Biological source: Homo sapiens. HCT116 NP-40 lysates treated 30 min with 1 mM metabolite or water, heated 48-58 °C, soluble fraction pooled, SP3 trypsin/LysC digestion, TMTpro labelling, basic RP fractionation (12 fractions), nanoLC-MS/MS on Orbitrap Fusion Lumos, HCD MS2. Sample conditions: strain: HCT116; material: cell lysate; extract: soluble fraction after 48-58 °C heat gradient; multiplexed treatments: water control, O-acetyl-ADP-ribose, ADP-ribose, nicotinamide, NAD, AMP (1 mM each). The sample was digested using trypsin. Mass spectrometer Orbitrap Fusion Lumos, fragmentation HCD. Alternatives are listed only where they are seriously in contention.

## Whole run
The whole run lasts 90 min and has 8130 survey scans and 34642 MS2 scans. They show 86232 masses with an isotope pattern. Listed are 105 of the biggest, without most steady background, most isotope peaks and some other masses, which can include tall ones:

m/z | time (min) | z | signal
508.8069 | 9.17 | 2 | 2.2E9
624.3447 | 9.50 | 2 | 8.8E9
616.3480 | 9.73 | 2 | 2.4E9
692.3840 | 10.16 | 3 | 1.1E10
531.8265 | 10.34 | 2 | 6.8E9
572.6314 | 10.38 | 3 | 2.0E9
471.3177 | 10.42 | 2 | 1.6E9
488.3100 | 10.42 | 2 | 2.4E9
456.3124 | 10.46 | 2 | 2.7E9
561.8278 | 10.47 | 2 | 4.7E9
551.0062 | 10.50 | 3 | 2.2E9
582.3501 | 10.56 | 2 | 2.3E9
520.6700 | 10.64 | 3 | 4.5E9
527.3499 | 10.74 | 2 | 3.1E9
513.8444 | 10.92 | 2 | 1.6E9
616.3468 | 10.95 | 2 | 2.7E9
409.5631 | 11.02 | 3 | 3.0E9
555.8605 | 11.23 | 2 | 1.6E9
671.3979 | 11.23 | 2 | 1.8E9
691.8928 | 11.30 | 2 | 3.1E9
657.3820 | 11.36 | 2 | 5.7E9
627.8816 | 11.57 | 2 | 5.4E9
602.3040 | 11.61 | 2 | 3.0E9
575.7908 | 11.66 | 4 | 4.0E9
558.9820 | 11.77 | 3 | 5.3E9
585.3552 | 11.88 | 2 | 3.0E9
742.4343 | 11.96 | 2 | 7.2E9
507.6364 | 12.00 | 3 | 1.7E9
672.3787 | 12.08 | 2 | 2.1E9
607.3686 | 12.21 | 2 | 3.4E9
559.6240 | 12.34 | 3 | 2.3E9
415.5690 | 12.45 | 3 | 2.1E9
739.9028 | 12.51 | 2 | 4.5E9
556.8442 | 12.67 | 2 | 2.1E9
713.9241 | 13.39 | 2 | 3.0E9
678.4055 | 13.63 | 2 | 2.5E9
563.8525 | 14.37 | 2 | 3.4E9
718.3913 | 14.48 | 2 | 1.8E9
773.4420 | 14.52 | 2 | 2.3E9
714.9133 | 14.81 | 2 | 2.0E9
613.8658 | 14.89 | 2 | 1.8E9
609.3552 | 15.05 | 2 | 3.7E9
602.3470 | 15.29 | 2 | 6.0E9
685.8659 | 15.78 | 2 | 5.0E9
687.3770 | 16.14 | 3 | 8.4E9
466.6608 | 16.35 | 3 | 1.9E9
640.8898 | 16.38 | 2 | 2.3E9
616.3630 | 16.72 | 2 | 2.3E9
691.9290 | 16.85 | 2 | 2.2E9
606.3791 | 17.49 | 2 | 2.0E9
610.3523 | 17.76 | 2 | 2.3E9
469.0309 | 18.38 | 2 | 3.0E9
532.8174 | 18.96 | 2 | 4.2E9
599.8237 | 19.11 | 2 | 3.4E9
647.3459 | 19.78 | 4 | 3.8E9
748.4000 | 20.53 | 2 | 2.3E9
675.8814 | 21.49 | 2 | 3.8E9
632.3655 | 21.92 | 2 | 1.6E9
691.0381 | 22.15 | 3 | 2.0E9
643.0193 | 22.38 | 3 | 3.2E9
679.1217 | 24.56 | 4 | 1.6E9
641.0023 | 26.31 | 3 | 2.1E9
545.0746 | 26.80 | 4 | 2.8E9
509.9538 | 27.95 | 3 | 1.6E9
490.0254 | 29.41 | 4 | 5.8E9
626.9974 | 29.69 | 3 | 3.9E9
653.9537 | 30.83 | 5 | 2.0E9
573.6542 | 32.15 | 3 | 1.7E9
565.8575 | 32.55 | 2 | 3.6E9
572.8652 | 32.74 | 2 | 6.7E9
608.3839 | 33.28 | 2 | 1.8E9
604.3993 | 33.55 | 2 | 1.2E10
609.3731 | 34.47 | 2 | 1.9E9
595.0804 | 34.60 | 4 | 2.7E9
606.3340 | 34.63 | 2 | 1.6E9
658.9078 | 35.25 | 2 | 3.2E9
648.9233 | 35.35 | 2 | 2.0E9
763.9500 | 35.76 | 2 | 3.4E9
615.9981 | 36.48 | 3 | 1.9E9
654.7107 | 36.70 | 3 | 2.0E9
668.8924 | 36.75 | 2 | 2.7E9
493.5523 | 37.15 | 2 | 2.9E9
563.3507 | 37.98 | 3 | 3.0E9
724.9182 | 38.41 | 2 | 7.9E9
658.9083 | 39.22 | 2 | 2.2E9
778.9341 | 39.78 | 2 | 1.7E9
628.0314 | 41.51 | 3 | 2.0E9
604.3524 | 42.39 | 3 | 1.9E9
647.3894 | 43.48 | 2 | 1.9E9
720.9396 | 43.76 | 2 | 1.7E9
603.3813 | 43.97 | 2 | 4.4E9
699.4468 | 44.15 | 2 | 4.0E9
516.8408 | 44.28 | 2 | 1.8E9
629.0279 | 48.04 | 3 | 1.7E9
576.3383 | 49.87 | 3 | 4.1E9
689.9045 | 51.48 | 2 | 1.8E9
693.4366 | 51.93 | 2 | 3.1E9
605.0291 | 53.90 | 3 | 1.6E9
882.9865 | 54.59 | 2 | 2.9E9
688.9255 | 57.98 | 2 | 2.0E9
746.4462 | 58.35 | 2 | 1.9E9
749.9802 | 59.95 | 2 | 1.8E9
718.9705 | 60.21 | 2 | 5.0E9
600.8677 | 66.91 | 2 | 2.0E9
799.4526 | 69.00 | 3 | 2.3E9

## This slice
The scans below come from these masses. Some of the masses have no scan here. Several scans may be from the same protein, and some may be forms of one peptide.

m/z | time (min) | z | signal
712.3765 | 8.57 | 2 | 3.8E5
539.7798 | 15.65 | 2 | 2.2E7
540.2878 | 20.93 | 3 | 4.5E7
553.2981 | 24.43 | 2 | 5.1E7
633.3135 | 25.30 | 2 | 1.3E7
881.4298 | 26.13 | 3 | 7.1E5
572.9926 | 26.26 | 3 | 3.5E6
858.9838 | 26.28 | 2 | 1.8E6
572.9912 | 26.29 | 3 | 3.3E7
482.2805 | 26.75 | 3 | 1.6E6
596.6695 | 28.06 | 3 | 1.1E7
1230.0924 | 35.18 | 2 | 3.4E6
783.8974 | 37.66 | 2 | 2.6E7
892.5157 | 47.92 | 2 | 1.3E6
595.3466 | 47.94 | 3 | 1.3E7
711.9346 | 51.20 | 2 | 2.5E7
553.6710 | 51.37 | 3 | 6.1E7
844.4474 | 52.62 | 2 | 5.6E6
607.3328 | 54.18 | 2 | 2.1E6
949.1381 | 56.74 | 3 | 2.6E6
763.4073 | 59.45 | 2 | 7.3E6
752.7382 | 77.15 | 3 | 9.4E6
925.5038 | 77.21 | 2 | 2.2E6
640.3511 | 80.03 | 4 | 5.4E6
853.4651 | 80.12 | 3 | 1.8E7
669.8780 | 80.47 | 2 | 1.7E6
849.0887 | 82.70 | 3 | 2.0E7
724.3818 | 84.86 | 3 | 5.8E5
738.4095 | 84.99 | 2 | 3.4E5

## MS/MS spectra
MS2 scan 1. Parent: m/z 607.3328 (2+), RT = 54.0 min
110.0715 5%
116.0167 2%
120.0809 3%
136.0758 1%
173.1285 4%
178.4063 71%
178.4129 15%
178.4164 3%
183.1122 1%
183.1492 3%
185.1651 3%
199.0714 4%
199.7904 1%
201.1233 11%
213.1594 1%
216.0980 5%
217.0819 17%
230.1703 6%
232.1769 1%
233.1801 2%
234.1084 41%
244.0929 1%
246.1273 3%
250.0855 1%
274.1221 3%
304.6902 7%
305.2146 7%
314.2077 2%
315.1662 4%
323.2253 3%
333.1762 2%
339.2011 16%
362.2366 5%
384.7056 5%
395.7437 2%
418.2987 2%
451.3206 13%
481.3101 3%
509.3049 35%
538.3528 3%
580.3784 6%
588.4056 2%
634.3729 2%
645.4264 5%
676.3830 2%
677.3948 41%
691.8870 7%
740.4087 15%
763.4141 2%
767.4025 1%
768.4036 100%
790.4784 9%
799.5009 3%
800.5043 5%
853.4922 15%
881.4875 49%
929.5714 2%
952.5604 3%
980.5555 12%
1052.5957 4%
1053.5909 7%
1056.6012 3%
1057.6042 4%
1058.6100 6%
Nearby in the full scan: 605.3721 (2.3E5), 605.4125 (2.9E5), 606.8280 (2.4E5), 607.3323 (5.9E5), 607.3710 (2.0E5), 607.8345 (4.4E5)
Proposed sequence: [TMTpro]-GFVC[Carbamidomethyl]IVTN 98%
Protein: Phospholipid hydroperoxide glutathione peroxidase GPX4 (GPX4, P36969)
Interpreted peaks: 120.08 [immonium F]; 173.13 [int VT-CO]; 183.11 [int VT-H2O]; 185.17 [int IV-CO]; 201.12 [int VT]; 213.16 [int IV]; 216.10 [y2-H2O]; 217.08 [y2-NH3]; 234.11 [y2]; 246.13 [int C[Carbamidomethyl]I-CO]; 274.12 [int C[Carbamidomethyl]I]; 305.21 [tag ion]; 314.21 [int IVT]; 315.17 [y3-H2O]; 333.18 [y3]; 362.24 [b1]; 481.31 [a2]; 509.30 [b2]; 580.38 [a3]; 740.41 [a4]; 768.40 [b4]; 853.49 [a5]; 881.49 [b5]; 952.56 [a6]; 980.56 [b6]

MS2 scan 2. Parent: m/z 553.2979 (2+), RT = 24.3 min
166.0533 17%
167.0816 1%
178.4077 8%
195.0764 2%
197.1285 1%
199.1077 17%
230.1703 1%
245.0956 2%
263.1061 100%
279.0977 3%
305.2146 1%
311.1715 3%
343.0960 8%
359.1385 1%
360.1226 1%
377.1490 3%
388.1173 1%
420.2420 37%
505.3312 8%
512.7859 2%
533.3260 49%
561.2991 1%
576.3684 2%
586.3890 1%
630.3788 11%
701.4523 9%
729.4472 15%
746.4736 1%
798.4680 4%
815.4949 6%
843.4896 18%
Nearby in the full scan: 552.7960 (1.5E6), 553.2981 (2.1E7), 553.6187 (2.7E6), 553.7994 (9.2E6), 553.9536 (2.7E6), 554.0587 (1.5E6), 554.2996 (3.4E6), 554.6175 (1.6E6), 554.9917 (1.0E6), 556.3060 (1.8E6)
Proposed sequence: [TMTpro]-DIPVNPM[Oxidation] 99%
Protein: Antithrombin-III (SERPINC1, P41361, Bos taurus), a common contaminant
Interpreted peaks: 166.05 [y1]; 197.13 [int PV]; 199.11 [y2-CH4SO]; 245.10 [y2-H2O]; 263.11 [y2]; 305.21 [tag ion]; 311.17 [int PVN]; 359.14 [y3-H2O]; 360.12 [y3-NH3]; 377.15 [y3]; 420.24 [b1]; 505.33 [a2]; 533.33 [b2]; 630.38 [b3]; 701.45 [a4]; 729.45 [b4]; 815.49 [a5]; 843.49 [b5]

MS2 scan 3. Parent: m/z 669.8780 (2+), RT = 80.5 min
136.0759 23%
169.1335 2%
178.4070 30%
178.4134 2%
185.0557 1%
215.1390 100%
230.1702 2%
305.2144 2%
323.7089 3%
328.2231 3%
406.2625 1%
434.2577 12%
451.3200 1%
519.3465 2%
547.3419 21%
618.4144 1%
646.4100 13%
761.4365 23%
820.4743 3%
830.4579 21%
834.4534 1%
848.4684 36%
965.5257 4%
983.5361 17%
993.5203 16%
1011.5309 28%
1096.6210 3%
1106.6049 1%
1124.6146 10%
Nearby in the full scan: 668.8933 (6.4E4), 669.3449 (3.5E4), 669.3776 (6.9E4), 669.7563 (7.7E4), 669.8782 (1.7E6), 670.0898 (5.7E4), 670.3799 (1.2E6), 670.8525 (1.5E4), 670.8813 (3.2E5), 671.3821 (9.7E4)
Proposed sequence: [TMTpro]-EIVDSYLPV 99%
Protein: Prosaposin (PSAP, P07602)
Interpreted peaks: 136.08 [immonium Y]; 215.14 [y2]; 305.21 [tag ion]; 328.22 [y3]; 406.26 [a1]; 434.26 [b1]; 519.35 [a2]; 547.34 [b2]; 618.41 [a3]; 646.41 [b3]; 761.44 [b4]; 820.47 [a5]; 830.46 [b5-H2O]; 848.47 [b5]; 983.54 [a6]; 993.52 [b6-H2O]; 1011.53 [b6]; 1096.62 [a7]; 1106.60 [b7-H2O]; 1124.61 [b7]

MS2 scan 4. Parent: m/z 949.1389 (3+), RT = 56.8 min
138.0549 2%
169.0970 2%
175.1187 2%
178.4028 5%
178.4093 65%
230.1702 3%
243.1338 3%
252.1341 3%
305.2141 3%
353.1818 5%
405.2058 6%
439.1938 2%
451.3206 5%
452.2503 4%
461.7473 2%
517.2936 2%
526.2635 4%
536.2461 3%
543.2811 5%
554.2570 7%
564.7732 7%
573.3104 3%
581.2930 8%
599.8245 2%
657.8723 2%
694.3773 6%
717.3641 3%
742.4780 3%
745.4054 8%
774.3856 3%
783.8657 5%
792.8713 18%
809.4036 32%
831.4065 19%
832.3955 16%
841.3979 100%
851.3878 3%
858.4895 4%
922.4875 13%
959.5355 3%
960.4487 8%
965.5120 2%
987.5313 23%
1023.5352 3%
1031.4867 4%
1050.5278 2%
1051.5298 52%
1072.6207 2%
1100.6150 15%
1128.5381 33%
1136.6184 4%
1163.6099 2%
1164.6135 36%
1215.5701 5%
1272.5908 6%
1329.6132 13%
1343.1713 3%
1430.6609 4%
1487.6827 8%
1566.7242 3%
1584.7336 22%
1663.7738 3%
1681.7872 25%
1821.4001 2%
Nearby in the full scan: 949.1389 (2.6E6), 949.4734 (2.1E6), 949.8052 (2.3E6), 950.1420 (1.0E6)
Proposed sequence: [TMTpro]-M[Oxidation]ELDLELPPGTGGSPAEGGGSGGGGGLR 99%
Protein: PPP2R1A-PPP2R2A-interacting phosphatase regulator 1 (PABIR1, Q96E09)
Interpreted peaks: 169.10 [int PA]; 175.12 [y1]; 243.13 [int EL]; 252.13 [int PPG]; 305.21 [tag ion]; 353.18 [int PPGT]; 452.25 [b1]; 517.29 [b2-CH4SO]; 564.77 [y14²⁺]; 573.31 [y7]; 581.29 [b2]; 694.38 [b3]; 717.36 [y9]; 745.41 [b4-CH4SO]; 774.39 [y10]; 783.87 [y20-H2O²⁺]; 792.87 [y20²⁺]; 809.40 [b4]; 831.41 [y11]; 832.40 [y21-H2O²⁺]; 841.40 [y21²⁺]; 858.49 [b5-CH4SO]; 922.49 [b5]; 960.45 [y12]; 987.53 [b6-CH4SO]; 1023.54 [a6]; 1031.49 [y13]; 1051.53 [b6]; 1100.62 [b7-CH4SO]; 1128.54 [y14]; 1136.62 [a7]; 1164.61 [b7]; 1215.57 [y15]; 1272.59 [y16]; 1329.61 [y17]; 1430.66 [y18]; 1487.68 [y19]; 1566.72 [y20-H2O]; 1584.73 [y20]; 1663.77 [y21-H2O]; 1681.79 [y21]

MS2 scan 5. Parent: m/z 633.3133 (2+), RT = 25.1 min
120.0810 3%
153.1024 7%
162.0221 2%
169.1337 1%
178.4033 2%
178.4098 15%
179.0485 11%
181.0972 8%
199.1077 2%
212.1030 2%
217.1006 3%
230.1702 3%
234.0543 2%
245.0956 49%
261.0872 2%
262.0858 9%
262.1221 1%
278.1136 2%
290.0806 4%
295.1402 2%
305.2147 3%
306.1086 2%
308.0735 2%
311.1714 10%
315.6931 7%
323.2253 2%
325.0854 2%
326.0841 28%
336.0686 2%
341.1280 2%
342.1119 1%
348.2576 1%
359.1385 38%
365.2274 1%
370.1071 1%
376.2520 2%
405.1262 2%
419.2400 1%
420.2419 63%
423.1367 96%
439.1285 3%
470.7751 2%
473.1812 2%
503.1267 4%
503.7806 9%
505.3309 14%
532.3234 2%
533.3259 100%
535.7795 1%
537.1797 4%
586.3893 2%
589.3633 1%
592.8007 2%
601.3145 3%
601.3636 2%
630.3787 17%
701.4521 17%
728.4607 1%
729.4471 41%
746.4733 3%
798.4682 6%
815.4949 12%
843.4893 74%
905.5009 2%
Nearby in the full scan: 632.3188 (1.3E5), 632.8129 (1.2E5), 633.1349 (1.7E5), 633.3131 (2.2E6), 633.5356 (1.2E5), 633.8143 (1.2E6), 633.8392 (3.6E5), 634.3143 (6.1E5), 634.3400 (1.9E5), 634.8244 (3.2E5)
Compared with scan 2, this peptide measures about 160.03 Da heavier. The peaks in common include that scan's b1, b2, b3, b4 and b5. Shifted by that mass: scan 2's y1 to 326.08 (y2 here), y2 to 423.14 (y3 here), y3 to 537.18 (y4 here).
Proposed sequence: [TMTpro]-DIPVNPM[Oxidation]C[Carbamidomethyl] 99%
Protein: Antithrombin-III (SERPINC1, P41361, Bos taurus), a common contaminant
Interpreted peaks: 179.05 [y1]; 212.10 [int NP]; 217.10 [int PM[Oxidation]-CO]; 245.10 [int PM[Oxidation]]; 262.09 [y2-CH4SO]; 305.21 [tag ion]; 308.07 [y2-H2O]; 311.17 [int PVN]; 326.08 [y2]; 359.14 [y3-CH4SO]; 405.13 [y3-H2O]; 420.24 [b1]; 423.14 [y3]; 473.18 [y4-CH4SO]; 505.33 [a2]; 533.33 [b2]; 537.18 [y4]; 601.31 [prec-CH4SO²⁺]; 630.38 [b3]; 701.45 [a4]; 729.45 [b4]; 815.49 [a5]; 843.49 [b5]

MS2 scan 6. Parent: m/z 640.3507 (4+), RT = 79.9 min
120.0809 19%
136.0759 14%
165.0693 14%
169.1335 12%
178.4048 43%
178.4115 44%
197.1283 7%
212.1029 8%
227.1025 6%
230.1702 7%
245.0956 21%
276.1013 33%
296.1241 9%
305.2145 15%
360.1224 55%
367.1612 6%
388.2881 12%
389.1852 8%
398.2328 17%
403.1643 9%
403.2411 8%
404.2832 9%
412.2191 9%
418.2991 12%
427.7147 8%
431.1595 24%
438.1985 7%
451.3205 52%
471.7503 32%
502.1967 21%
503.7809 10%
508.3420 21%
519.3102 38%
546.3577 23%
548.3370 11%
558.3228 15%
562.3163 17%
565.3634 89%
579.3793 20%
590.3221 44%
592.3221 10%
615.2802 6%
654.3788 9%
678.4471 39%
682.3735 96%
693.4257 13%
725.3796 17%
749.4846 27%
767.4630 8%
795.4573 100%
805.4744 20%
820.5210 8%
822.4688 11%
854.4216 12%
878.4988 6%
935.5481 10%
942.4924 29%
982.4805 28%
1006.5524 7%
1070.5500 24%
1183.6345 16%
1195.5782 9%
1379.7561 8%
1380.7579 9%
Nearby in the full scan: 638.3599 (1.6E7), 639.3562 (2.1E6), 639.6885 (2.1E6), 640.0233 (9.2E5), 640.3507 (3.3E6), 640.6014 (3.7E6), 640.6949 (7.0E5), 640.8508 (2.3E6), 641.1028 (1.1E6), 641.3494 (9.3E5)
Proposed sequence: [TMTpro]-VDYIM[Oxidation]QLPVPM[Oxidation]DAALNK[TMTpro] 99%
Protein: Ubiquitin carboxyl-terminal hydrolase 5 (USP5, P45974)
Interpreted peaks: 136.08 [immonium Y]; 169.13 [int PV-CO]; 197.13 [int PV]; 245.10 [int PM[Oxidation]]; 276.10 [int M[Oxidation]Q]; 305.21 [tag ion]; 360.12 [int PM[Oxidation]D]; 389.19 [int IM[Oxidation]Q]; 404.28 [b1]; 431.16 [int PM[Oxidation]DA]; 451.32 [y1]; 502.20 [int PM[Oxidation]DAA]; 519.31 [b2]; 548.34 [y2-NH3]; 558.32 [y8-CH4SO²⁺]; 565.36 [y2]; 590.32 [y8²⁺]; 615.28 [int PM[Oxidation]DAAL]; 654.38 [a3]; 678.45 [y3]; 682.37 [b3]; 749.48 [y4]; 767.46 [a4]; 795.46 [b4]; 820.52 [y5]; 878.50 [b5-CH4SO]; 935.55 [y6]; 942.49 [b5]; 1006.55 [b6-CH4SO]; 1070.55 [b6]; 1183.63 [b7]; 1379.76 [b9]; 1380.76 [b9 iso1]

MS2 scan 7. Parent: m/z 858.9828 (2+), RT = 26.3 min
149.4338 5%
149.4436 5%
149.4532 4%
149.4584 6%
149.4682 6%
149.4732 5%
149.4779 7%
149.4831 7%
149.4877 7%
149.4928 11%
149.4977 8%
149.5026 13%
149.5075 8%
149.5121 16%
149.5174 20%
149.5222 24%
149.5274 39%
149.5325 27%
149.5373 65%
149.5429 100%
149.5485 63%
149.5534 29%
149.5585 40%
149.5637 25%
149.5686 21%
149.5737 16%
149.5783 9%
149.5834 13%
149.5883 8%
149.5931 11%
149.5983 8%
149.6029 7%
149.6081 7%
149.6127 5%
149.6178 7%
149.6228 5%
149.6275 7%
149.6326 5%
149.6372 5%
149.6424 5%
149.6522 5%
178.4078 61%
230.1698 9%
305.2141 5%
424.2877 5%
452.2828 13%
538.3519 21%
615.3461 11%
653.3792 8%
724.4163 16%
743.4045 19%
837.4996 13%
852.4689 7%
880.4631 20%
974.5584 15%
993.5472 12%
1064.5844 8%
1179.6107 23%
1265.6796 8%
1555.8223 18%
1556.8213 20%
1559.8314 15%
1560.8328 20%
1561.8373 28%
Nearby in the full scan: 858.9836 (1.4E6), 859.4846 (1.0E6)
Proposed sequence: [TMTpro]-FYQHLADSK[TMTpro] 99%
Protein: Antithrombin-III (SERPINC1, P41361, Bos taurus), a common contaminant
Interpreted peaks: 305.21 [tag ion]; 424.29 [a1]; 452.28 [b1]; 538.35 [y2]; 615.35 [b2]; 653.38 [y3]; 724.42 [y4]; 743.40 [b3]; 837.50 [y5]; 852.47 [a4]; 880.46 [b4]; 974.56 [y6]; 993.55 [b5]; 1064.58 [b6]; 1179.61 [b7]; 1265.68 [y8]

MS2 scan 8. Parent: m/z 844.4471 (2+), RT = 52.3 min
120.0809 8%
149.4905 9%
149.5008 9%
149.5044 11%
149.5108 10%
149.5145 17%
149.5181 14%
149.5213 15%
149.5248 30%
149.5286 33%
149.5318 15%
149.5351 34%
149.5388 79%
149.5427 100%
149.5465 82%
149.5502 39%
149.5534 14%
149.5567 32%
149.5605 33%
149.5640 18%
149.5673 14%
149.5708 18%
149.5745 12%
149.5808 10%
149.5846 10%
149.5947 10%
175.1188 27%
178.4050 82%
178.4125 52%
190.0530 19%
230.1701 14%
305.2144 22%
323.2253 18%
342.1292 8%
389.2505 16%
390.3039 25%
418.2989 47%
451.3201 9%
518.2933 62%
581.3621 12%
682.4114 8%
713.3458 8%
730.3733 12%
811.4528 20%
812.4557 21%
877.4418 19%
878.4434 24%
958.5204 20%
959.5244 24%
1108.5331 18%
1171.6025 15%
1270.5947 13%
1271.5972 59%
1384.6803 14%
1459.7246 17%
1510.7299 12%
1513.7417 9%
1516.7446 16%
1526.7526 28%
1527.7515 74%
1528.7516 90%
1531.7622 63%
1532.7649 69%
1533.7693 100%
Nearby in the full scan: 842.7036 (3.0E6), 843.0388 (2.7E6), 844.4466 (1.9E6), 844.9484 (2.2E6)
Proposed sequence: [TMTpro]-IYTEFPDETLR 99%
Protein: Integrator complex subunit 3 (INTS3, Q68E01)
Interpreted peaks: 120.08 [immonium F]; 175.12 [y1]; 305.21 [tag ion]; 389.25 [y3]; 390.30 [a1]; 418.30 [b1]; 518.29 [y4]; 581.36 [b2]; 682.41 [b3]; 713.35 [y6-NH3]; 730.37 [y6]; 811.45 [b4]; 812.46 [b4 iso1]; 877.44 [y7]; 958.52 [b5]; 959.52 [b5 iso1]; 1270.59 [y10]

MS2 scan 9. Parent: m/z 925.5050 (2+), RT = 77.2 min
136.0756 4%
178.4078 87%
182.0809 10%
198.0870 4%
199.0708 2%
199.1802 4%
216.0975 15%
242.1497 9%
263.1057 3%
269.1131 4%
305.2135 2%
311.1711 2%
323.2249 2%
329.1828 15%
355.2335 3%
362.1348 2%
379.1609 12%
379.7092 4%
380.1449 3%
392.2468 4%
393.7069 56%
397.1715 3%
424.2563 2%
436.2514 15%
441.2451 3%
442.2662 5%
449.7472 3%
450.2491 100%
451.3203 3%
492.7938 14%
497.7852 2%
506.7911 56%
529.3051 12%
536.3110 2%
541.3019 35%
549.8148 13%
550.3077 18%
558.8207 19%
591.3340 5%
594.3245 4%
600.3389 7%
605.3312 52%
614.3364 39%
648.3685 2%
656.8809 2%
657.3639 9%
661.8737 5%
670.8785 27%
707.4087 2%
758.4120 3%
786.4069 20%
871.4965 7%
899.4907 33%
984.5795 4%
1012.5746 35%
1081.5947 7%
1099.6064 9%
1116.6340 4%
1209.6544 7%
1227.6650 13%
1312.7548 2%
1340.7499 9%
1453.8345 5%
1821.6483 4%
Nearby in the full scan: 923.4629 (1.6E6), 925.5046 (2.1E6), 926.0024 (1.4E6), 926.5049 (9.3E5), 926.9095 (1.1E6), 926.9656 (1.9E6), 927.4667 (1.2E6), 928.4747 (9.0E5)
Proposed sequence: [TMTpro]-SHQELISQLLQSY 99%
Protein: Phosphatidylinositide phosphatase SAC2 (INPP5F, Q9Y2H2)
Interpreted peaks: 136.08 [immonium Y]; 182.08 [y1]; 198.09 [int SQ-H2O]; 216.10 [int SQ]; 242.15 [int QL]; 269.11 [y2]; 305.21 [tag ion]; 311.17 [int ISQ-H2O]; 329.18 [int ISQ]; 355.23 [int QLL]; 379.16 [y3-H2O]; 380.14 [y3-NH3]; 392.25 [b1]; 397.17 [y3]; 442.27 [int LISQ]; 497.79 [b6-H2O²⁺]; 506.79 [b6²⁺]; 529.31 [b2]; 541.30 [b7-H2O²⁺]; 550.31 [b7²⁺]; 605.33 [y5-H2O]; 614.34 [b8²⁺]; 657.36 [b3]; 661.87 [b9-H2O²⁺]; 670.88 [b9²⁺]; 758.41 [a4]; 786.41 [b4]; 871.50 [a5]; 899.49 [b5]; 984.58 [a6]; 1012.57 [b6]; 1081.59 [b7-H2O]; 1099.61 [b7]; 1209.65 [b8-H2O]; 1227.67 [b8]; 1312.75 [a9]; 1340.75 [b9]; 1453.83 [b10]

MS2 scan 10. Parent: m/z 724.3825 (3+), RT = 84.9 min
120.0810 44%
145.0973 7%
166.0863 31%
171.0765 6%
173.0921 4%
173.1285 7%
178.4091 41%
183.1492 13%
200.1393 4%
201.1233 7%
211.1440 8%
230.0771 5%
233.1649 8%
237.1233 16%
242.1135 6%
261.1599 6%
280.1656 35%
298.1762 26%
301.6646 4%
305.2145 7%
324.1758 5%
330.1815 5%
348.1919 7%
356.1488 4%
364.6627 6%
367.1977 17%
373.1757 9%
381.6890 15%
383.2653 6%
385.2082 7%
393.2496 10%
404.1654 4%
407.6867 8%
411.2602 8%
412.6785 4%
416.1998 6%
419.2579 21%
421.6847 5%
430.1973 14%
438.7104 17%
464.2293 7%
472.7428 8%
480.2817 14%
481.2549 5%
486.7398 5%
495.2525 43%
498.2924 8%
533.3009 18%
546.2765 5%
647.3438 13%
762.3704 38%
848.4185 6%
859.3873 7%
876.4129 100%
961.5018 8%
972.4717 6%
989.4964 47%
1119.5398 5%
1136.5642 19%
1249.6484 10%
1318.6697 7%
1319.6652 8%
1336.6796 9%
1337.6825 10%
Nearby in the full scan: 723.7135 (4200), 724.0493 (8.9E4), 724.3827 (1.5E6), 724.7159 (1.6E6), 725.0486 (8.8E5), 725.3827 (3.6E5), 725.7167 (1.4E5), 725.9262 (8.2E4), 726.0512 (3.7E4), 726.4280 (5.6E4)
Proposed sequence: [TMTpro]-NNNDNIFLSPLSISTAF 99%
Protein: Antithrombin-III (SERPINC1, P41361, Bos taurus), a common contaminant
Interpreted peaks: 120.08 [immonium F]; 145.10 [int TA-CO]; 166.09 [y1]; 173.09 [int TA]; 173.13 [int LS-CO]; 183.15 [int PL-CO]; 201.12 [int LS]; 211.14 [int PL]; 230.08 [int ND]; 233.16 [int IF-CO]; 237.12 [y2]; 261.16 [int IF]; 280.17 [int LSP-H2O]; 298.18 [int LSP]; 305.21 [tag ion]; 330.18 [int FLS-H2O]; 348.19 [int FLS]; 385.21 [int SPLS]; 411.26 [int LSPL]; 419.26 [b1]; 498.29 [int PLSIS]; 533.30 [b2]; 647.34 [b3]; 762.37 [b4]; 848.42 [a5]; 859.39 [b5-NH3]; 876.41 [b5]; 961.50 [a6]; 972.47 [b6-NH3]; 989.50 [b6]; 1119.54 [b7-NH3]; 1136.56 [b7]; 1249.65 [b8]; 1318.67 [b9-H2O]; 1319.67 [b9-NH3]; 1336.68 [b9]; 1337.68 [b9 iso1]

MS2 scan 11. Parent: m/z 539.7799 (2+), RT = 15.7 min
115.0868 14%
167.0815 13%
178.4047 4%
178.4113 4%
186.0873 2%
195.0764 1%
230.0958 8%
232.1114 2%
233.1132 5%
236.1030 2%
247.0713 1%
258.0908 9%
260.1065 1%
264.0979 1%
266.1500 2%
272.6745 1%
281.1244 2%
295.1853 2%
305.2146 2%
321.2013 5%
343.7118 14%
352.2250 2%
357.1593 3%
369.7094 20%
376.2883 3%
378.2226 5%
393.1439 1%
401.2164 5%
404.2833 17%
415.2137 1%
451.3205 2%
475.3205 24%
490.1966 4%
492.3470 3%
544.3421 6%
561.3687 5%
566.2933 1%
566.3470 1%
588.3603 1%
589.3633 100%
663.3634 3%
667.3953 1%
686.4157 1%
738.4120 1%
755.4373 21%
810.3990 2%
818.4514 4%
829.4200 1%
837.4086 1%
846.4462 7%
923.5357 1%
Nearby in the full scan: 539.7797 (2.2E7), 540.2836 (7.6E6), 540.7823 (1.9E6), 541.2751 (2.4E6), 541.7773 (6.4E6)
Proposed sequence: [TMTpro]-VANPC[Carbamidomethyl]VD 90%
Protein: Antithrombin-III (SERPINC1, P41361, Bos taurus), a common contaminant
Interpreted peaks: 186.09 [int AN]; 230.10 [int PC[Carbamidomethyl]-CO]; 232.11 [int C[Carbamidomethyl]V-CO]; 233.11 [y2]; 258.09 [int PC[Carbamidomethyl]]; 260.11 [int C[Carbamidomethyl]V]; 305.21 [tag ion]; 357.16 [int PC[Carbamidomethyl]V]; 376.29 [a1]; 393.14 [y3]; 404.28 [b1]; 475.32 [b2]; 490.20 [y4]; 561.37 [a3]; 589.36 [b3]; 686.42 [b4]; 818.45 [a5]; 829.42 [b5-NH3]; 846.45 [b5]

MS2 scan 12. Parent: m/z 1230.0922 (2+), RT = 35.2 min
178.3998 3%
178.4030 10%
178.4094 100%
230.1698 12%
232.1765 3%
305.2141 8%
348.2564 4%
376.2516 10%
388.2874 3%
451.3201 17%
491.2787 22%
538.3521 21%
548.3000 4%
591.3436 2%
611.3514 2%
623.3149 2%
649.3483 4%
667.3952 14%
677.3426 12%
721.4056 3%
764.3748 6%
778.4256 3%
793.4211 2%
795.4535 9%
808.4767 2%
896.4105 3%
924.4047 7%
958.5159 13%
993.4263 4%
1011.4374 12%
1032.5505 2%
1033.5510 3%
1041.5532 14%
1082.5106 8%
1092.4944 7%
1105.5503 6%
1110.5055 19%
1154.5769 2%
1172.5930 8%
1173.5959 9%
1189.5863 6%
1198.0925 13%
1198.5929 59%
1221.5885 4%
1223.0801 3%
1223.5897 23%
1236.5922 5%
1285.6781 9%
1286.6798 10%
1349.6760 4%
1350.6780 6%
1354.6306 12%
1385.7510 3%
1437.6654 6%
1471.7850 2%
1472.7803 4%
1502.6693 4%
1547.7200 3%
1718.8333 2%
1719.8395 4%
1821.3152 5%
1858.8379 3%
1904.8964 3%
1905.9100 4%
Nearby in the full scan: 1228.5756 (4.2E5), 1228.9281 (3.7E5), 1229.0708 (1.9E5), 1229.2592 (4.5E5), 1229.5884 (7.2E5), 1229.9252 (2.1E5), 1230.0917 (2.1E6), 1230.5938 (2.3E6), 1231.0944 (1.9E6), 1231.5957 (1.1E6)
Proposed sequence: [TMTpro]-ADGESC[Carbamidomethyl]SVLMM[Oxidation]YQESK[TMTpro] 99%
Protein: Antithrombin-III (SERPINC1, P41361, Bos taurus), a common contaminant
Interpreted peaks: 305.21 [tag ion]; 348.26 [a1]; 376.25 [b1]; 451.32 [y1]; 491.28 [b2]; 538.35 [y2]; 548.30 [b3]; 649.35 [a4]; 667.40 [y3]; 677.34 [b4]; 764.37 [b5]; 778.43 [y4-NH3]; 795.45 [y4]; 896.41 [a6]; 924.40 [b6]; 958.52 [y5]; 993.43 [b7-H2O]; 1011.44 [b7]; 1041.55 [y6-CH4SO]; 1082.51 [a8]; 1092.49 [b8-H2O]; 1105.55 [y6]; 1110.51 [b8]; 1172.59 [y7-CH4SO]; 1173.60 [y7-CH4SO iso1]; 1198.09 [prec-CH4SO²⁺]; 1221.59 [prec-NH3²⁺]; 1223.59 [b9]; 1236.59 [y7]; 1285.68 [y8-CH4SO]; 1286.68 [y8-CH4SO iso1]; 1349.68 [y8]; 1350.68 [y8 iso1]; 1354.63 [b10]; 1437.67 [b11-CH4SO]; 1471.79 [y10-CH4SO]; 1472.78 [y10-CH4SO iso1]; 1718.83 [y12-CH4SO]; 1719.84 [y12-CH4SO iso1]; 1904.90 [y14-CH4SO]; 1905.91 [y14-CH4SO iso1]

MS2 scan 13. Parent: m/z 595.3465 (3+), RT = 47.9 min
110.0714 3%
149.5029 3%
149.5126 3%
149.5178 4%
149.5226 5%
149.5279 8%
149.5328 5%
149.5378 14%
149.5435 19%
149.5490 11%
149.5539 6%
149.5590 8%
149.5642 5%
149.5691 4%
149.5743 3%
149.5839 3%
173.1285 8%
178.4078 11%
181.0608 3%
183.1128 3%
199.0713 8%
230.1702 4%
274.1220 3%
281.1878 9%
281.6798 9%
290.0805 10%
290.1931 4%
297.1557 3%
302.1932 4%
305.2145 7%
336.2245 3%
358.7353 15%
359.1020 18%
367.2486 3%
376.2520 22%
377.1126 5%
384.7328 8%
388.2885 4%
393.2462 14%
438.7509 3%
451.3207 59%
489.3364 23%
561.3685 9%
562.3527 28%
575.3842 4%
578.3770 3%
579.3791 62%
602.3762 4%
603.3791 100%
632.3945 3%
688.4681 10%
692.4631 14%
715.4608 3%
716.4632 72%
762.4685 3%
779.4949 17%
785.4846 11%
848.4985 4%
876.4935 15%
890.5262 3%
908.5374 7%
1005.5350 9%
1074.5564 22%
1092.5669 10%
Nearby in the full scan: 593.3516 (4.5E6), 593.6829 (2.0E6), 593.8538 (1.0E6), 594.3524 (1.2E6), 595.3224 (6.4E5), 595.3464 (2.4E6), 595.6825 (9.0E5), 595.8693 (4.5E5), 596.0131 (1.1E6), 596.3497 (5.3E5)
Proposed sequence: [TMTpro]-ALNLC[Carbamidomethyl]ESLQK[TMTpro] 99%
Protein: Prosaposin (PSAP, P07602)
Interpreted peaks: 274.12 [int LC[Carbamidomethyl]]; 281.68 [y2-NH3²⁺]; 290.08 [int C[Carbamidomethyl]E]; 290.19 [y2²⁺]; 305.21 [tag ion]; 359.10 [int C[Carbamidomethyl]ES-H2O]; 376.25 [b1]; 377.11 [int C[Carbamidomethyl]ES]; 451.32 [y1]; 489.34 [b2]; 561.37 [y2-H2O]; 562.35 [y2-NH3]; 575.38 [a3]; 579.38 [y2]; 603.38 [b3]; 688.47 [a4]; 692.46 [y3]; 716.46 [b4]; 762.47 [y4-NH3]; 779.49 [y4]; 848.50 [a5]; 876.49 [b5]; 890.53 [y5-H2O]; 908.54 [y5]; 1005.54 [b6]; 1074.56 [b7-H2O]; 1092.57 [b7]

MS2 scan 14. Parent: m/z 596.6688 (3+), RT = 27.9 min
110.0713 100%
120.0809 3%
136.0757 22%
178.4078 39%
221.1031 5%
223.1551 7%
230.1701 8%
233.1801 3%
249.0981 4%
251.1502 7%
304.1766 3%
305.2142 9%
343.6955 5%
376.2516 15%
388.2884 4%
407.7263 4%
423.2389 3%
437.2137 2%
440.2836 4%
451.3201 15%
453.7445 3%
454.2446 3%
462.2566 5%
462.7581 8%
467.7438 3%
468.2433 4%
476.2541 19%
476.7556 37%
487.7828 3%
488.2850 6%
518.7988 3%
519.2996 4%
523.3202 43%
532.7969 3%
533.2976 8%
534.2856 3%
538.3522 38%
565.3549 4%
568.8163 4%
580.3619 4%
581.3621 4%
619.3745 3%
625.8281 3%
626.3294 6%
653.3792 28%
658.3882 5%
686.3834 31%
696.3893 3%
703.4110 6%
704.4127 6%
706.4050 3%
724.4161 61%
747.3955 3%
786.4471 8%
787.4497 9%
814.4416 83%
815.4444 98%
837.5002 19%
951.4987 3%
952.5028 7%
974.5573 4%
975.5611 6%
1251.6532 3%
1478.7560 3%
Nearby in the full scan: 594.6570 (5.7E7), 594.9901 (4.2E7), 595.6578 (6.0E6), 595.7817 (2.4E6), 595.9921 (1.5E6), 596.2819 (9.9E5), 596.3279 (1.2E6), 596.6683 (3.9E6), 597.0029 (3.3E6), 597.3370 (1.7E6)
Relative to scan 7, the neutral mass is about 71.03 Da heavier. Recurring here: scan 7's y2, y3, y4, y5 and y6. Shifted by that mass: that scan's b1 to 523.32 (b2 here), b2 to 686.38 (b3 here), b3 to 814.44 (b4 here), b4 to 951.50 (b5 here).
Proposed sequence: [TMTpro]-AFYQHLADSK[TMTpro] 99%
Protein: Antithrombin-III (SERPINC1, P41361, Bos taurus), a common contaminant
Interpreted peaks: 110.07 [immonium H]; 120.08 [immonium F]; 136.08 [immonium Y]; 223.16 [int HL-CO]; 251.15 [int HL]; 305.21 [tag ion]; 376.25 [b1]; 437.21 [int HLAD]; 451.32 [y1]; 467.74 [b5-NH3²⁺]; 468.24 [b5-NH3²⁺ iso1]; 476.25 [b5²⁺]; 487.78 [y6²⁺]; 523.32 [b2]; 532.80 [b6²⁺]; 538.35 [y2]; 625.83 [b8²⁺]; 653.38 [y3]; 658.39 [a3]; 686.38 [b3]; 706.41 [y4-H2O]; 724.42 [y4]; 786.45 [a4]; 814.44 [b4]; 837.50 [y5]; 951.50 [b5]; 974.56 [y6]

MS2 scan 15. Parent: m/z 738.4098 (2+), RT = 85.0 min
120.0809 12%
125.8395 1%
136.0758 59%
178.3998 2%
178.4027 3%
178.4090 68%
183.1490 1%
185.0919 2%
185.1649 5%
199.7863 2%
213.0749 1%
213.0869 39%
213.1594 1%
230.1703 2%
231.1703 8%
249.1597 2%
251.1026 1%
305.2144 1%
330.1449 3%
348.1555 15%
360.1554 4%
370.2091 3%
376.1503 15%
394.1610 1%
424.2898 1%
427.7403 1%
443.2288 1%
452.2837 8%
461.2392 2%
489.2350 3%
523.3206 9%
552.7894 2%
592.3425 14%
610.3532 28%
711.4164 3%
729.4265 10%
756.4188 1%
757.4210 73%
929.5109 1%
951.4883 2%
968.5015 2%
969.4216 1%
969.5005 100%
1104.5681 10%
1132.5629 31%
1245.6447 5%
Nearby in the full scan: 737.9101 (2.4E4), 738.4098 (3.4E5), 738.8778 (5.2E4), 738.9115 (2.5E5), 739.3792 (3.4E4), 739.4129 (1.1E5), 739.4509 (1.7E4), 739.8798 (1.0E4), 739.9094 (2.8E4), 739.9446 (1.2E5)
Proposed sequence: [TMTpro]-FASFPDYLVI 99%
Protein: Ubiquitin carboxyl-terminal hydrolase 5 (USP5, P45974)
Interpreted peaks: 120.08 [immonium F]; 136.08 [immonium Y]; 185.09 [int PD-CO]; 213.09 [int PD]; 213.16 [y2-H2O]; 231.17 [y2]; 305.21 [tag ion]; 360.16 [int FPD]; 376.15 [int PDY]; 424.29 [a1]; 452.28 [b1]; 489.24 [int PDYL]; 523.32 [b2]; 592.34 [b3-H2O]; 610.35 [b3]; 729.43 [a4]; 757.42 [b4]; 951.49 [b6-H2O]; 969.50 [b6]; 1104.57 [a7]; 1132.56 [b7]; 1245.64 [b8]

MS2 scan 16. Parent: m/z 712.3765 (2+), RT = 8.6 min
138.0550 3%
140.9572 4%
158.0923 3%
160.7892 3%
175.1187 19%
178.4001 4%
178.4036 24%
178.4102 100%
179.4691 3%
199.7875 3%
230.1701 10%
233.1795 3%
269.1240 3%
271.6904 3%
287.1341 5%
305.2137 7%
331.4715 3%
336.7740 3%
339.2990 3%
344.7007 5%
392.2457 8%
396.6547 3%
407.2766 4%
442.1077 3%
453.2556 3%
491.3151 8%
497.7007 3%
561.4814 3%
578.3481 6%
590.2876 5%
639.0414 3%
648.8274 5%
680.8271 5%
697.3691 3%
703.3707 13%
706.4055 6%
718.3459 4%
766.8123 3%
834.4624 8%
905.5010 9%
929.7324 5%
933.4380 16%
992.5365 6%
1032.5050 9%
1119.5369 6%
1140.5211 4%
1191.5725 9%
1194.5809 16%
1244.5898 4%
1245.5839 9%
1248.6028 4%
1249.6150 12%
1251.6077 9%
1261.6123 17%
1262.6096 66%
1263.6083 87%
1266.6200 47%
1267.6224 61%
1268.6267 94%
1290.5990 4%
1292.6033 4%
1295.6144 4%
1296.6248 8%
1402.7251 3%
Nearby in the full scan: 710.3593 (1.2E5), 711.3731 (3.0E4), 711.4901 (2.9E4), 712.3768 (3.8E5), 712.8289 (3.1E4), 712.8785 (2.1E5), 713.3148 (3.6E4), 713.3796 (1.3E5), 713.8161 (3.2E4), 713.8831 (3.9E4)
Proposed sequence: [TMTpro]-SVSQQASQER 99%
Protein: Phosphatidylinositide phosphatase SAC2 (INPP5F, Q9Y2H2)
Interpreted peaks: 158.09 [y1-NH3]; 175.12 [y1]; 287.13 [y2-NH3]; 305.21 [tag ion]; 392.25 [b1]; 491.32 [b2]; 578.35 [b3]; 590.29 [y5]; 703.37 [prec-H2O²⁺]; 706.41 [b4]; 718.35 [y6]; 834.46 [b5]; 905.50 [b6]; 933.44 [y8]; 992.54 [b7]; 1032.51 [y9]

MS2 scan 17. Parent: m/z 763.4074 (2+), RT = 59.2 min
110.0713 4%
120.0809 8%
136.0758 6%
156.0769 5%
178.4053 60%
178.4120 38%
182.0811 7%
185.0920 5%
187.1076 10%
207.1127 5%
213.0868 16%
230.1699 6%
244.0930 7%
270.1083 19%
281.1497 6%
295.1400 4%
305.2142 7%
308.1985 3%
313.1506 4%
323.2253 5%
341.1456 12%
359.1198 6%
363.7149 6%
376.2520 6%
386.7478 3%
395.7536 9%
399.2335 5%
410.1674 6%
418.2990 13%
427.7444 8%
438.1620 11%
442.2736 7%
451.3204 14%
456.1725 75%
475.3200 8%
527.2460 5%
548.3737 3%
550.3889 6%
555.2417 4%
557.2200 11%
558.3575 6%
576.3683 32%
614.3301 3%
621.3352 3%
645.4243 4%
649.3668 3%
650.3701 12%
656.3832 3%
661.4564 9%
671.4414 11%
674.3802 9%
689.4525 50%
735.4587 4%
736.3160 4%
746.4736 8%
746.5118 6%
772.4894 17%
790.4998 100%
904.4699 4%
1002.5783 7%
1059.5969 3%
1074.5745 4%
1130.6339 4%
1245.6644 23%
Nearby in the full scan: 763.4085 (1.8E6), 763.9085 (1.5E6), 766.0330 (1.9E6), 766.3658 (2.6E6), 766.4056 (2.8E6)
Proposed sequence: [TMTpro]-LGTITPDGADVY 99%
Protein: Ubiquitin carboxyl-terminal hydrolase 5 (USP5, P45974) (or a close relative)
Interpreted peaks: 136.08 [immonium Y]; 182.08 [y1]; 244.09 [int DGA]; 270.11 [int PDG]; 281.15 [y2]; 305.21 [tag ion]; 341.15 [int PDGA]; 359.12 [int DGAD]; 418.30 [b1]; 456.17 [int PDGAD]; 475.32 [b2]; 548.37 [a3]; 555.24 [int PDGADV]; 558.36 [b3-H2O]; 576.37 [b3]; 661.46 [a4]; 671.44 [b4-H2O]; 689.45 [b4]; 736.32 [y7]; 772.49 [b5-H2O]; 790.50 [b5]; 1002.58 [b7]; 1059.60 [b8]; 1130.63 [b9]; 1245.66 [b10]

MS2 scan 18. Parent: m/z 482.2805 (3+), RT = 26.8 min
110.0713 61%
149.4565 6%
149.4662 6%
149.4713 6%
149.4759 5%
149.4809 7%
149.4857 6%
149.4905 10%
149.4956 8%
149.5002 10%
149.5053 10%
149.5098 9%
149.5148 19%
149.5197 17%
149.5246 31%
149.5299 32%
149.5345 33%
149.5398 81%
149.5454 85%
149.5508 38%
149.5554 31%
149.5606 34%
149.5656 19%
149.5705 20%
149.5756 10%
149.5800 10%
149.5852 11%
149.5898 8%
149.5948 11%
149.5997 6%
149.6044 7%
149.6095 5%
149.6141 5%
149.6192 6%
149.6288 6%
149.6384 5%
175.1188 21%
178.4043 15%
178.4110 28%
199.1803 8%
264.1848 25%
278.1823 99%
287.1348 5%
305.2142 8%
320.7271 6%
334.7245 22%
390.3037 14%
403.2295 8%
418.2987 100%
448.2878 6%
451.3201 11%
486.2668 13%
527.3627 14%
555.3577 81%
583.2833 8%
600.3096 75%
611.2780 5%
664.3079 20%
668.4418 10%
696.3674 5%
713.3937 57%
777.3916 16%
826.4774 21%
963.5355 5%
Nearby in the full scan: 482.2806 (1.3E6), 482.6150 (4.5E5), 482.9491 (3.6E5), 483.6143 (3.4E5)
Proposed sequence: [TMTpro]-LHLINM[Oxidation]VER 99%
Protein: Ubiquitin carboxyl-terminal hydrolase 5 (USP5, P45974)
Interpreted peaks: 110.07 [immonium H]; 175.12 [y1]; 278.18 [b2²⁺]; 287.13 [y2-NH3]; 305.21 [tag ion]; 334.72 [b3²⁺]; 390.30 [a1]; 403.23 [y3]; 418.30 [b1]; 448.29 [b5²⁺]; 486.27 [y4-CH4SO]; 527.36 [a2]; 555.36 [b2]; 600.31 [y5-CH4SO]; 664.31 [y5]; 668.44 [b3]; 713.39 [y6-CH4SO]; 777.39 [y6]; 826.48 [y7-CH4SO]; 963.54 [y8-CH4SO]

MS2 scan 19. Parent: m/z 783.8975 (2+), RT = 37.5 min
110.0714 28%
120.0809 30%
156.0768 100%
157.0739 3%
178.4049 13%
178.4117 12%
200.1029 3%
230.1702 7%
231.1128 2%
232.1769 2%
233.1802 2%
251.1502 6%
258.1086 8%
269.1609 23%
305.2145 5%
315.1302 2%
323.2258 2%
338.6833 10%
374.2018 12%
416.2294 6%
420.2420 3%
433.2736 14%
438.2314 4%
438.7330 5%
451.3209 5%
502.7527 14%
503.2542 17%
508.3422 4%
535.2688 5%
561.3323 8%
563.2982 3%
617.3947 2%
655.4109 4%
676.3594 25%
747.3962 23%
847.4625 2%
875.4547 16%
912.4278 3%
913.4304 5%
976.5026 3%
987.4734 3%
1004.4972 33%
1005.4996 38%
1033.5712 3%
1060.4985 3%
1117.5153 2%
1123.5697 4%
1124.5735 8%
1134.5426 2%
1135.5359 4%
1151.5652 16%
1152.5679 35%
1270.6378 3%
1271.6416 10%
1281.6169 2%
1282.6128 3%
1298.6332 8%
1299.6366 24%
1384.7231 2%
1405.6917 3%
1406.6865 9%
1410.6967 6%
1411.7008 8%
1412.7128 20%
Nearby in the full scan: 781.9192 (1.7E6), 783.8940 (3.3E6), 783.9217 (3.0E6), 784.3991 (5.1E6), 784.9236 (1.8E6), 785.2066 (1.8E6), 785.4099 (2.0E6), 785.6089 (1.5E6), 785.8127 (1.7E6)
Proposed sequence: [TMTpro]-QQDAQEFFLH 99%
Protein: Ubiquitin carboxyl-terminal hydrolase 5 (USP5, P45974) (or a close relative)
Interpreted peaks: 110.07 [immonium H]; 120.08 [immonium F]; 156.08 [y1]; 200.10 [int AQ]; 251.15 [y2-H2O]; 258.11 [int QE]; 269.16 [y2]; 305.21 [tag ion]; 315.13 [int QDA]; 416.23 [y3]; 433.27 [b1]; 561.33 [b2]; 563.30 [y4]; 676.36 [b3]; 747.40 [b4]; 847.46 [a5]; 875.45 [b5]; 976.50 [a6]; 987.47 [b6-NH3]; 1004.50 [b6]; 1005.50 [b6 iso1]; 1123.57 [a7]; 1151.57 [b7]; 1270.64 [a8]; 1281.62 [b8-NH3]; 1282.61 [b8-NH3 iso1]; 1298.63 [b8]

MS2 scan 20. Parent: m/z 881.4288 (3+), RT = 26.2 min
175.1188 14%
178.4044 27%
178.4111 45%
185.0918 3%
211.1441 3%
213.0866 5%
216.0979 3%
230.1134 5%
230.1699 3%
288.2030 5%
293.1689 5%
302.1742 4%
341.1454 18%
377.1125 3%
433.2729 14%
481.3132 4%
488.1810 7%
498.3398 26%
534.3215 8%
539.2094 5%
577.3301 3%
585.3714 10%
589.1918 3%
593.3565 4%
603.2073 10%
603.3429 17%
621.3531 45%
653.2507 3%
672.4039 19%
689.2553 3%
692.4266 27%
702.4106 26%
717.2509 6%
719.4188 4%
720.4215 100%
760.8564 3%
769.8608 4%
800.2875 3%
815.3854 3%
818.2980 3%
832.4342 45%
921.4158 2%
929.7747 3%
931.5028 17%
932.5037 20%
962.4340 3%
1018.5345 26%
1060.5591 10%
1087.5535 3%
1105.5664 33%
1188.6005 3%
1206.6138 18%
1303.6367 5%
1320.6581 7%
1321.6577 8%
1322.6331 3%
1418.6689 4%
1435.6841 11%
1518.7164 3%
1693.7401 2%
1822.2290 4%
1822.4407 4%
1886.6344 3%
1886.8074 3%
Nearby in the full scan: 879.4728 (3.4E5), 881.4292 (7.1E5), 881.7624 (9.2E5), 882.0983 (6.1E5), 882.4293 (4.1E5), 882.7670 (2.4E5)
Proposed sequence: [TMTpro]-QTSVPDQM[Oxidation]DNTSSVC[Carbamidomethyl]SSPLIR 99%
Protein: Sorting nexin-16 (SNX16, P57768)
Interpreted peaks: 175.12 [y1]; 185.09 [int SP]; 211.14 [int PL]; 213.09 [int PD]; 216.10 [int NT]; 288.20 [y2]; 341.15 [int PDQ]; 377.11 [int M[Oxidation]DN]; 433.27 [b1]; 481.31 [y4-NH3]; 488.18 [int PDQM[Oxidation]]; 498.34 [y4]; 534.32 [b2]; 585.37 [y5]; 593.36 [a3]; 603.21 [int PDQM[Oxidation]D]; 603.34 [b3-H2O]; 621.35 [b3]; 672.40 [y6]; 692.43 [a4]; 702.41 [b4-H2O]; 717.25 [int PDQM[Oxidation]DN]; 720.42 [b4]; 832.43 [y7]; 931.50 [y8]; 932.50 [b6]; 1018.53 [y9]; 1060.56 [b7]; 1087.55 [y10-H2O]; 1105.57 [y10]; 1188.60 [y11-H2O]; 1206.61 [y11]; 1303.64 [y12-NH3]; 1320.66 [y12]; 1321.66 [y12 iso1]; 1322.63 [b9]; 1435.68 [y13]; 1518.72 [y14-CH4SO]

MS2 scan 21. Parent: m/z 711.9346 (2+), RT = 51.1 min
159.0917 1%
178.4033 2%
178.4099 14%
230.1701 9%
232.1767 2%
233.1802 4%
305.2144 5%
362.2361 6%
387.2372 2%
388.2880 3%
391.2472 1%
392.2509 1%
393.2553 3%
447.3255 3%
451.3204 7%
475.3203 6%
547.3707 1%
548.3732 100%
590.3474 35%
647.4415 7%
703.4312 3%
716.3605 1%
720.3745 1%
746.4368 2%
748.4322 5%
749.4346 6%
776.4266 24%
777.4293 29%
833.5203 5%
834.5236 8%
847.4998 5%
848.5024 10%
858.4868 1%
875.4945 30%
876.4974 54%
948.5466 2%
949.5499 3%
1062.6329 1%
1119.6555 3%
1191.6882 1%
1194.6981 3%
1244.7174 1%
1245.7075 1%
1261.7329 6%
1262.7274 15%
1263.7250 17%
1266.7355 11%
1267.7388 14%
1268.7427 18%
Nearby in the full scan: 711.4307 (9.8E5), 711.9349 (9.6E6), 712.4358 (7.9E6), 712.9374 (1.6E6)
Proposed sequence: [TMTpro]-GLDWVPK[TMTpro] 99%
Protein: Ubiquitin carboxyl-terminal hydrolase 5 (USP5, P45974) (or a close relative)
Interpreted peaks: 159.09 [immonium W]; 305.21 [tag ion]; 362.24 [b1]; 447.33 [a2]; 451.32 [y1]; 475.32 [b2]; 548.37 [y2]; 590.35 [b3]; 647.44 [y3]; 748.43 [a4]; 776.43 [b4]; 833.52 [y4]; 847.50 [a5]; 875.49 [b5]; 948.55 [y5]

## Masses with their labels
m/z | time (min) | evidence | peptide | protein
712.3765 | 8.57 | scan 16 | [TMTpro]-SVSQQASQER | INPP5F
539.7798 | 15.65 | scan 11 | [TMTpro]-VANPC[Carbamidomethyl]VD | SERPINC1 of Bos taurus, a contaminant
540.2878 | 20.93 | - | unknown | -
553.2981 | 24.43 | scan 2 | [TMTpro]-DIPVNPM[Oxidation] | SERPINC1 of Bos taurus, a contaminant
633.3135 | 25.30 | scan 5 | [TMTpro]-DIPVNPM[Oxidation]C[Carbamidomethyl] | SERPINC1 of Bos taurus, a contaminant
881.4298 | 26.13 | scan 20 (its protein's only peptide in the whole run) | [TMTpro]-QTSVPDQM[Oxidation]DNTSSVC[Carbamidomethyl]SSPLIR | SNX16 (rests on one peptide)
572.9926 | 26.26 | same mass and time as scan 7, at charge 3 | [TMTpro]-FYQHLADSK[TMTpro] | SERPINC1 of Bos taurus, a contaminant
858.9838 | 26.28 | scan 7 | [TMTpro]-FYQHLADSK[TMTpro] | SERPINC1 of Bos taurus, a contaminant
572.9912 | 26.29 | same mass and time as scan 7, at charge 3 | [TMTpro]-FYQHLADSK[TMTpro] | SERPINC1 of Bos taurus, a contaminant
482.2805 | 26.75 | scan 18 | [TMTpro]-LHLINM[Oxidation]VER | USP5
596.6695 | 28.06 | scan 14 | [TMTpro]-AFYQHLADSK[TMTpro] | SERPINC1 of Bos taurus, a contaminant
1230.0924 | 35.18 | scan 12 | [TMTpro]-ADGESC[Carbamidomethyl]SVLMM[Oxidation]YQESK[TMTpro] | SERPINC1 of Bos taurus, a contaminant
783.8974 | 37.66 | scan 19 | [TMTpro]-QQDAQEFFLH | USP5 (or a close relative)
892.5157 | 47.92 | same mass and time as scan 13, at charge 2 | [TMTpro]-ALNLC[Carbamidomethyl]ESLQK[TMTpro] | PSAP
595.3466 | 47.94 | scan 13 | [TMTpro]-ALNLC[Carbamidomethyl]ESLQK[TMTpro] | PSAP
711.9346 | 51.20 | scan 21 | [TMTpro]-GLDWVPK[TMTpro] | USP5 (or a close relative)
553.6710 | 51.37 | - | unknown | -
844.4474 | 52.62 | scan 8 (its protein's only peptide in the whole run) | [TMTpro]-IYTEFPDETLR | INTS3 (rests on one peptide)
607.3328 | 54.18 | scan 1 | [TMTpro]-GFVC[Carbamidomethyl]IVTN | GPX4
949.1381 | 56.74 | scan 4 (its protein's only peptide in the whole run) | [TMTpro]-M[Oxidation]ELDLELPPGTGGSPAEGGGSGGGGGLR | PABIR1 (rests on one peptide)
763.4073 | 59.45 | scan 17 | [TMTpro]-LGTITPDGADVY | USP5 (or a close relative)
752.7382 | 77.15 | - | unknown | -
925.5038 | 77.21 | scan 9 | [TMTpro]-SHQELISQLLQSY | INPP5F
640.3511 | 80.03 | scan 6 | [TMTpro]-VDYIM[Oxidation]QLPVPM[Oxidation]DAALNK[TMTpro] | USP5
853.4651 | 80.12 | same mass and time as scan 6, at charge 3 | [TMTpro]-VDYIM[Oxidation]QLPVPM[Oxidation]DAALNK[TMTpro] | USP5
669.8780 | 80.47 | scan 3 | [TMTpro]-EIVDSYLPV | PSAP
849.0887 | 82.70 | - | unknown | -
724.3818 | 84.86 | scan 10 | [TMTpro]-NNNDNIFLSPLSISTAF | SERPINC1 of Bos taurus, a contaminant
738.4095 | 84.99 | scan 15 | [TMTpro]-FASFPDYLVI | USP5

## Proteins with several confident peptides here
- Scans 2, 5, 7, 10, 11, 12 and 14: 7 peptides of Antithrombin-III (SERPINC1, P41361, Bos taurus), a common contaminant. These scans cover residues 47-54, 94-120, 275-290 and 459-465 of its 465 residues.
- Scans 3 and 13: 2 peptides of Prosaposin (PSAP, P07602). These scans cover residues 108-116 and 134-143 of its 524 residues.
- Scans 6, 15, 17, 18, 19 and 21: 6 peptides of Ubiquitin carboxyl-terminal hydrolase 5 (USP5, P45974). These scans cover residues 248-259, 433-449, 483-499, 562-571 and 579-585 of its 858 residues. 3 of the peptides could also come from a close relative.
- Scans 9 and 16: 2 peptides of Phosphatidylinositide phosphatase SAC2 (INPP5F, Q9Y2H2). These scans cover residues 594-606 and 979-988 of its 1132 residues.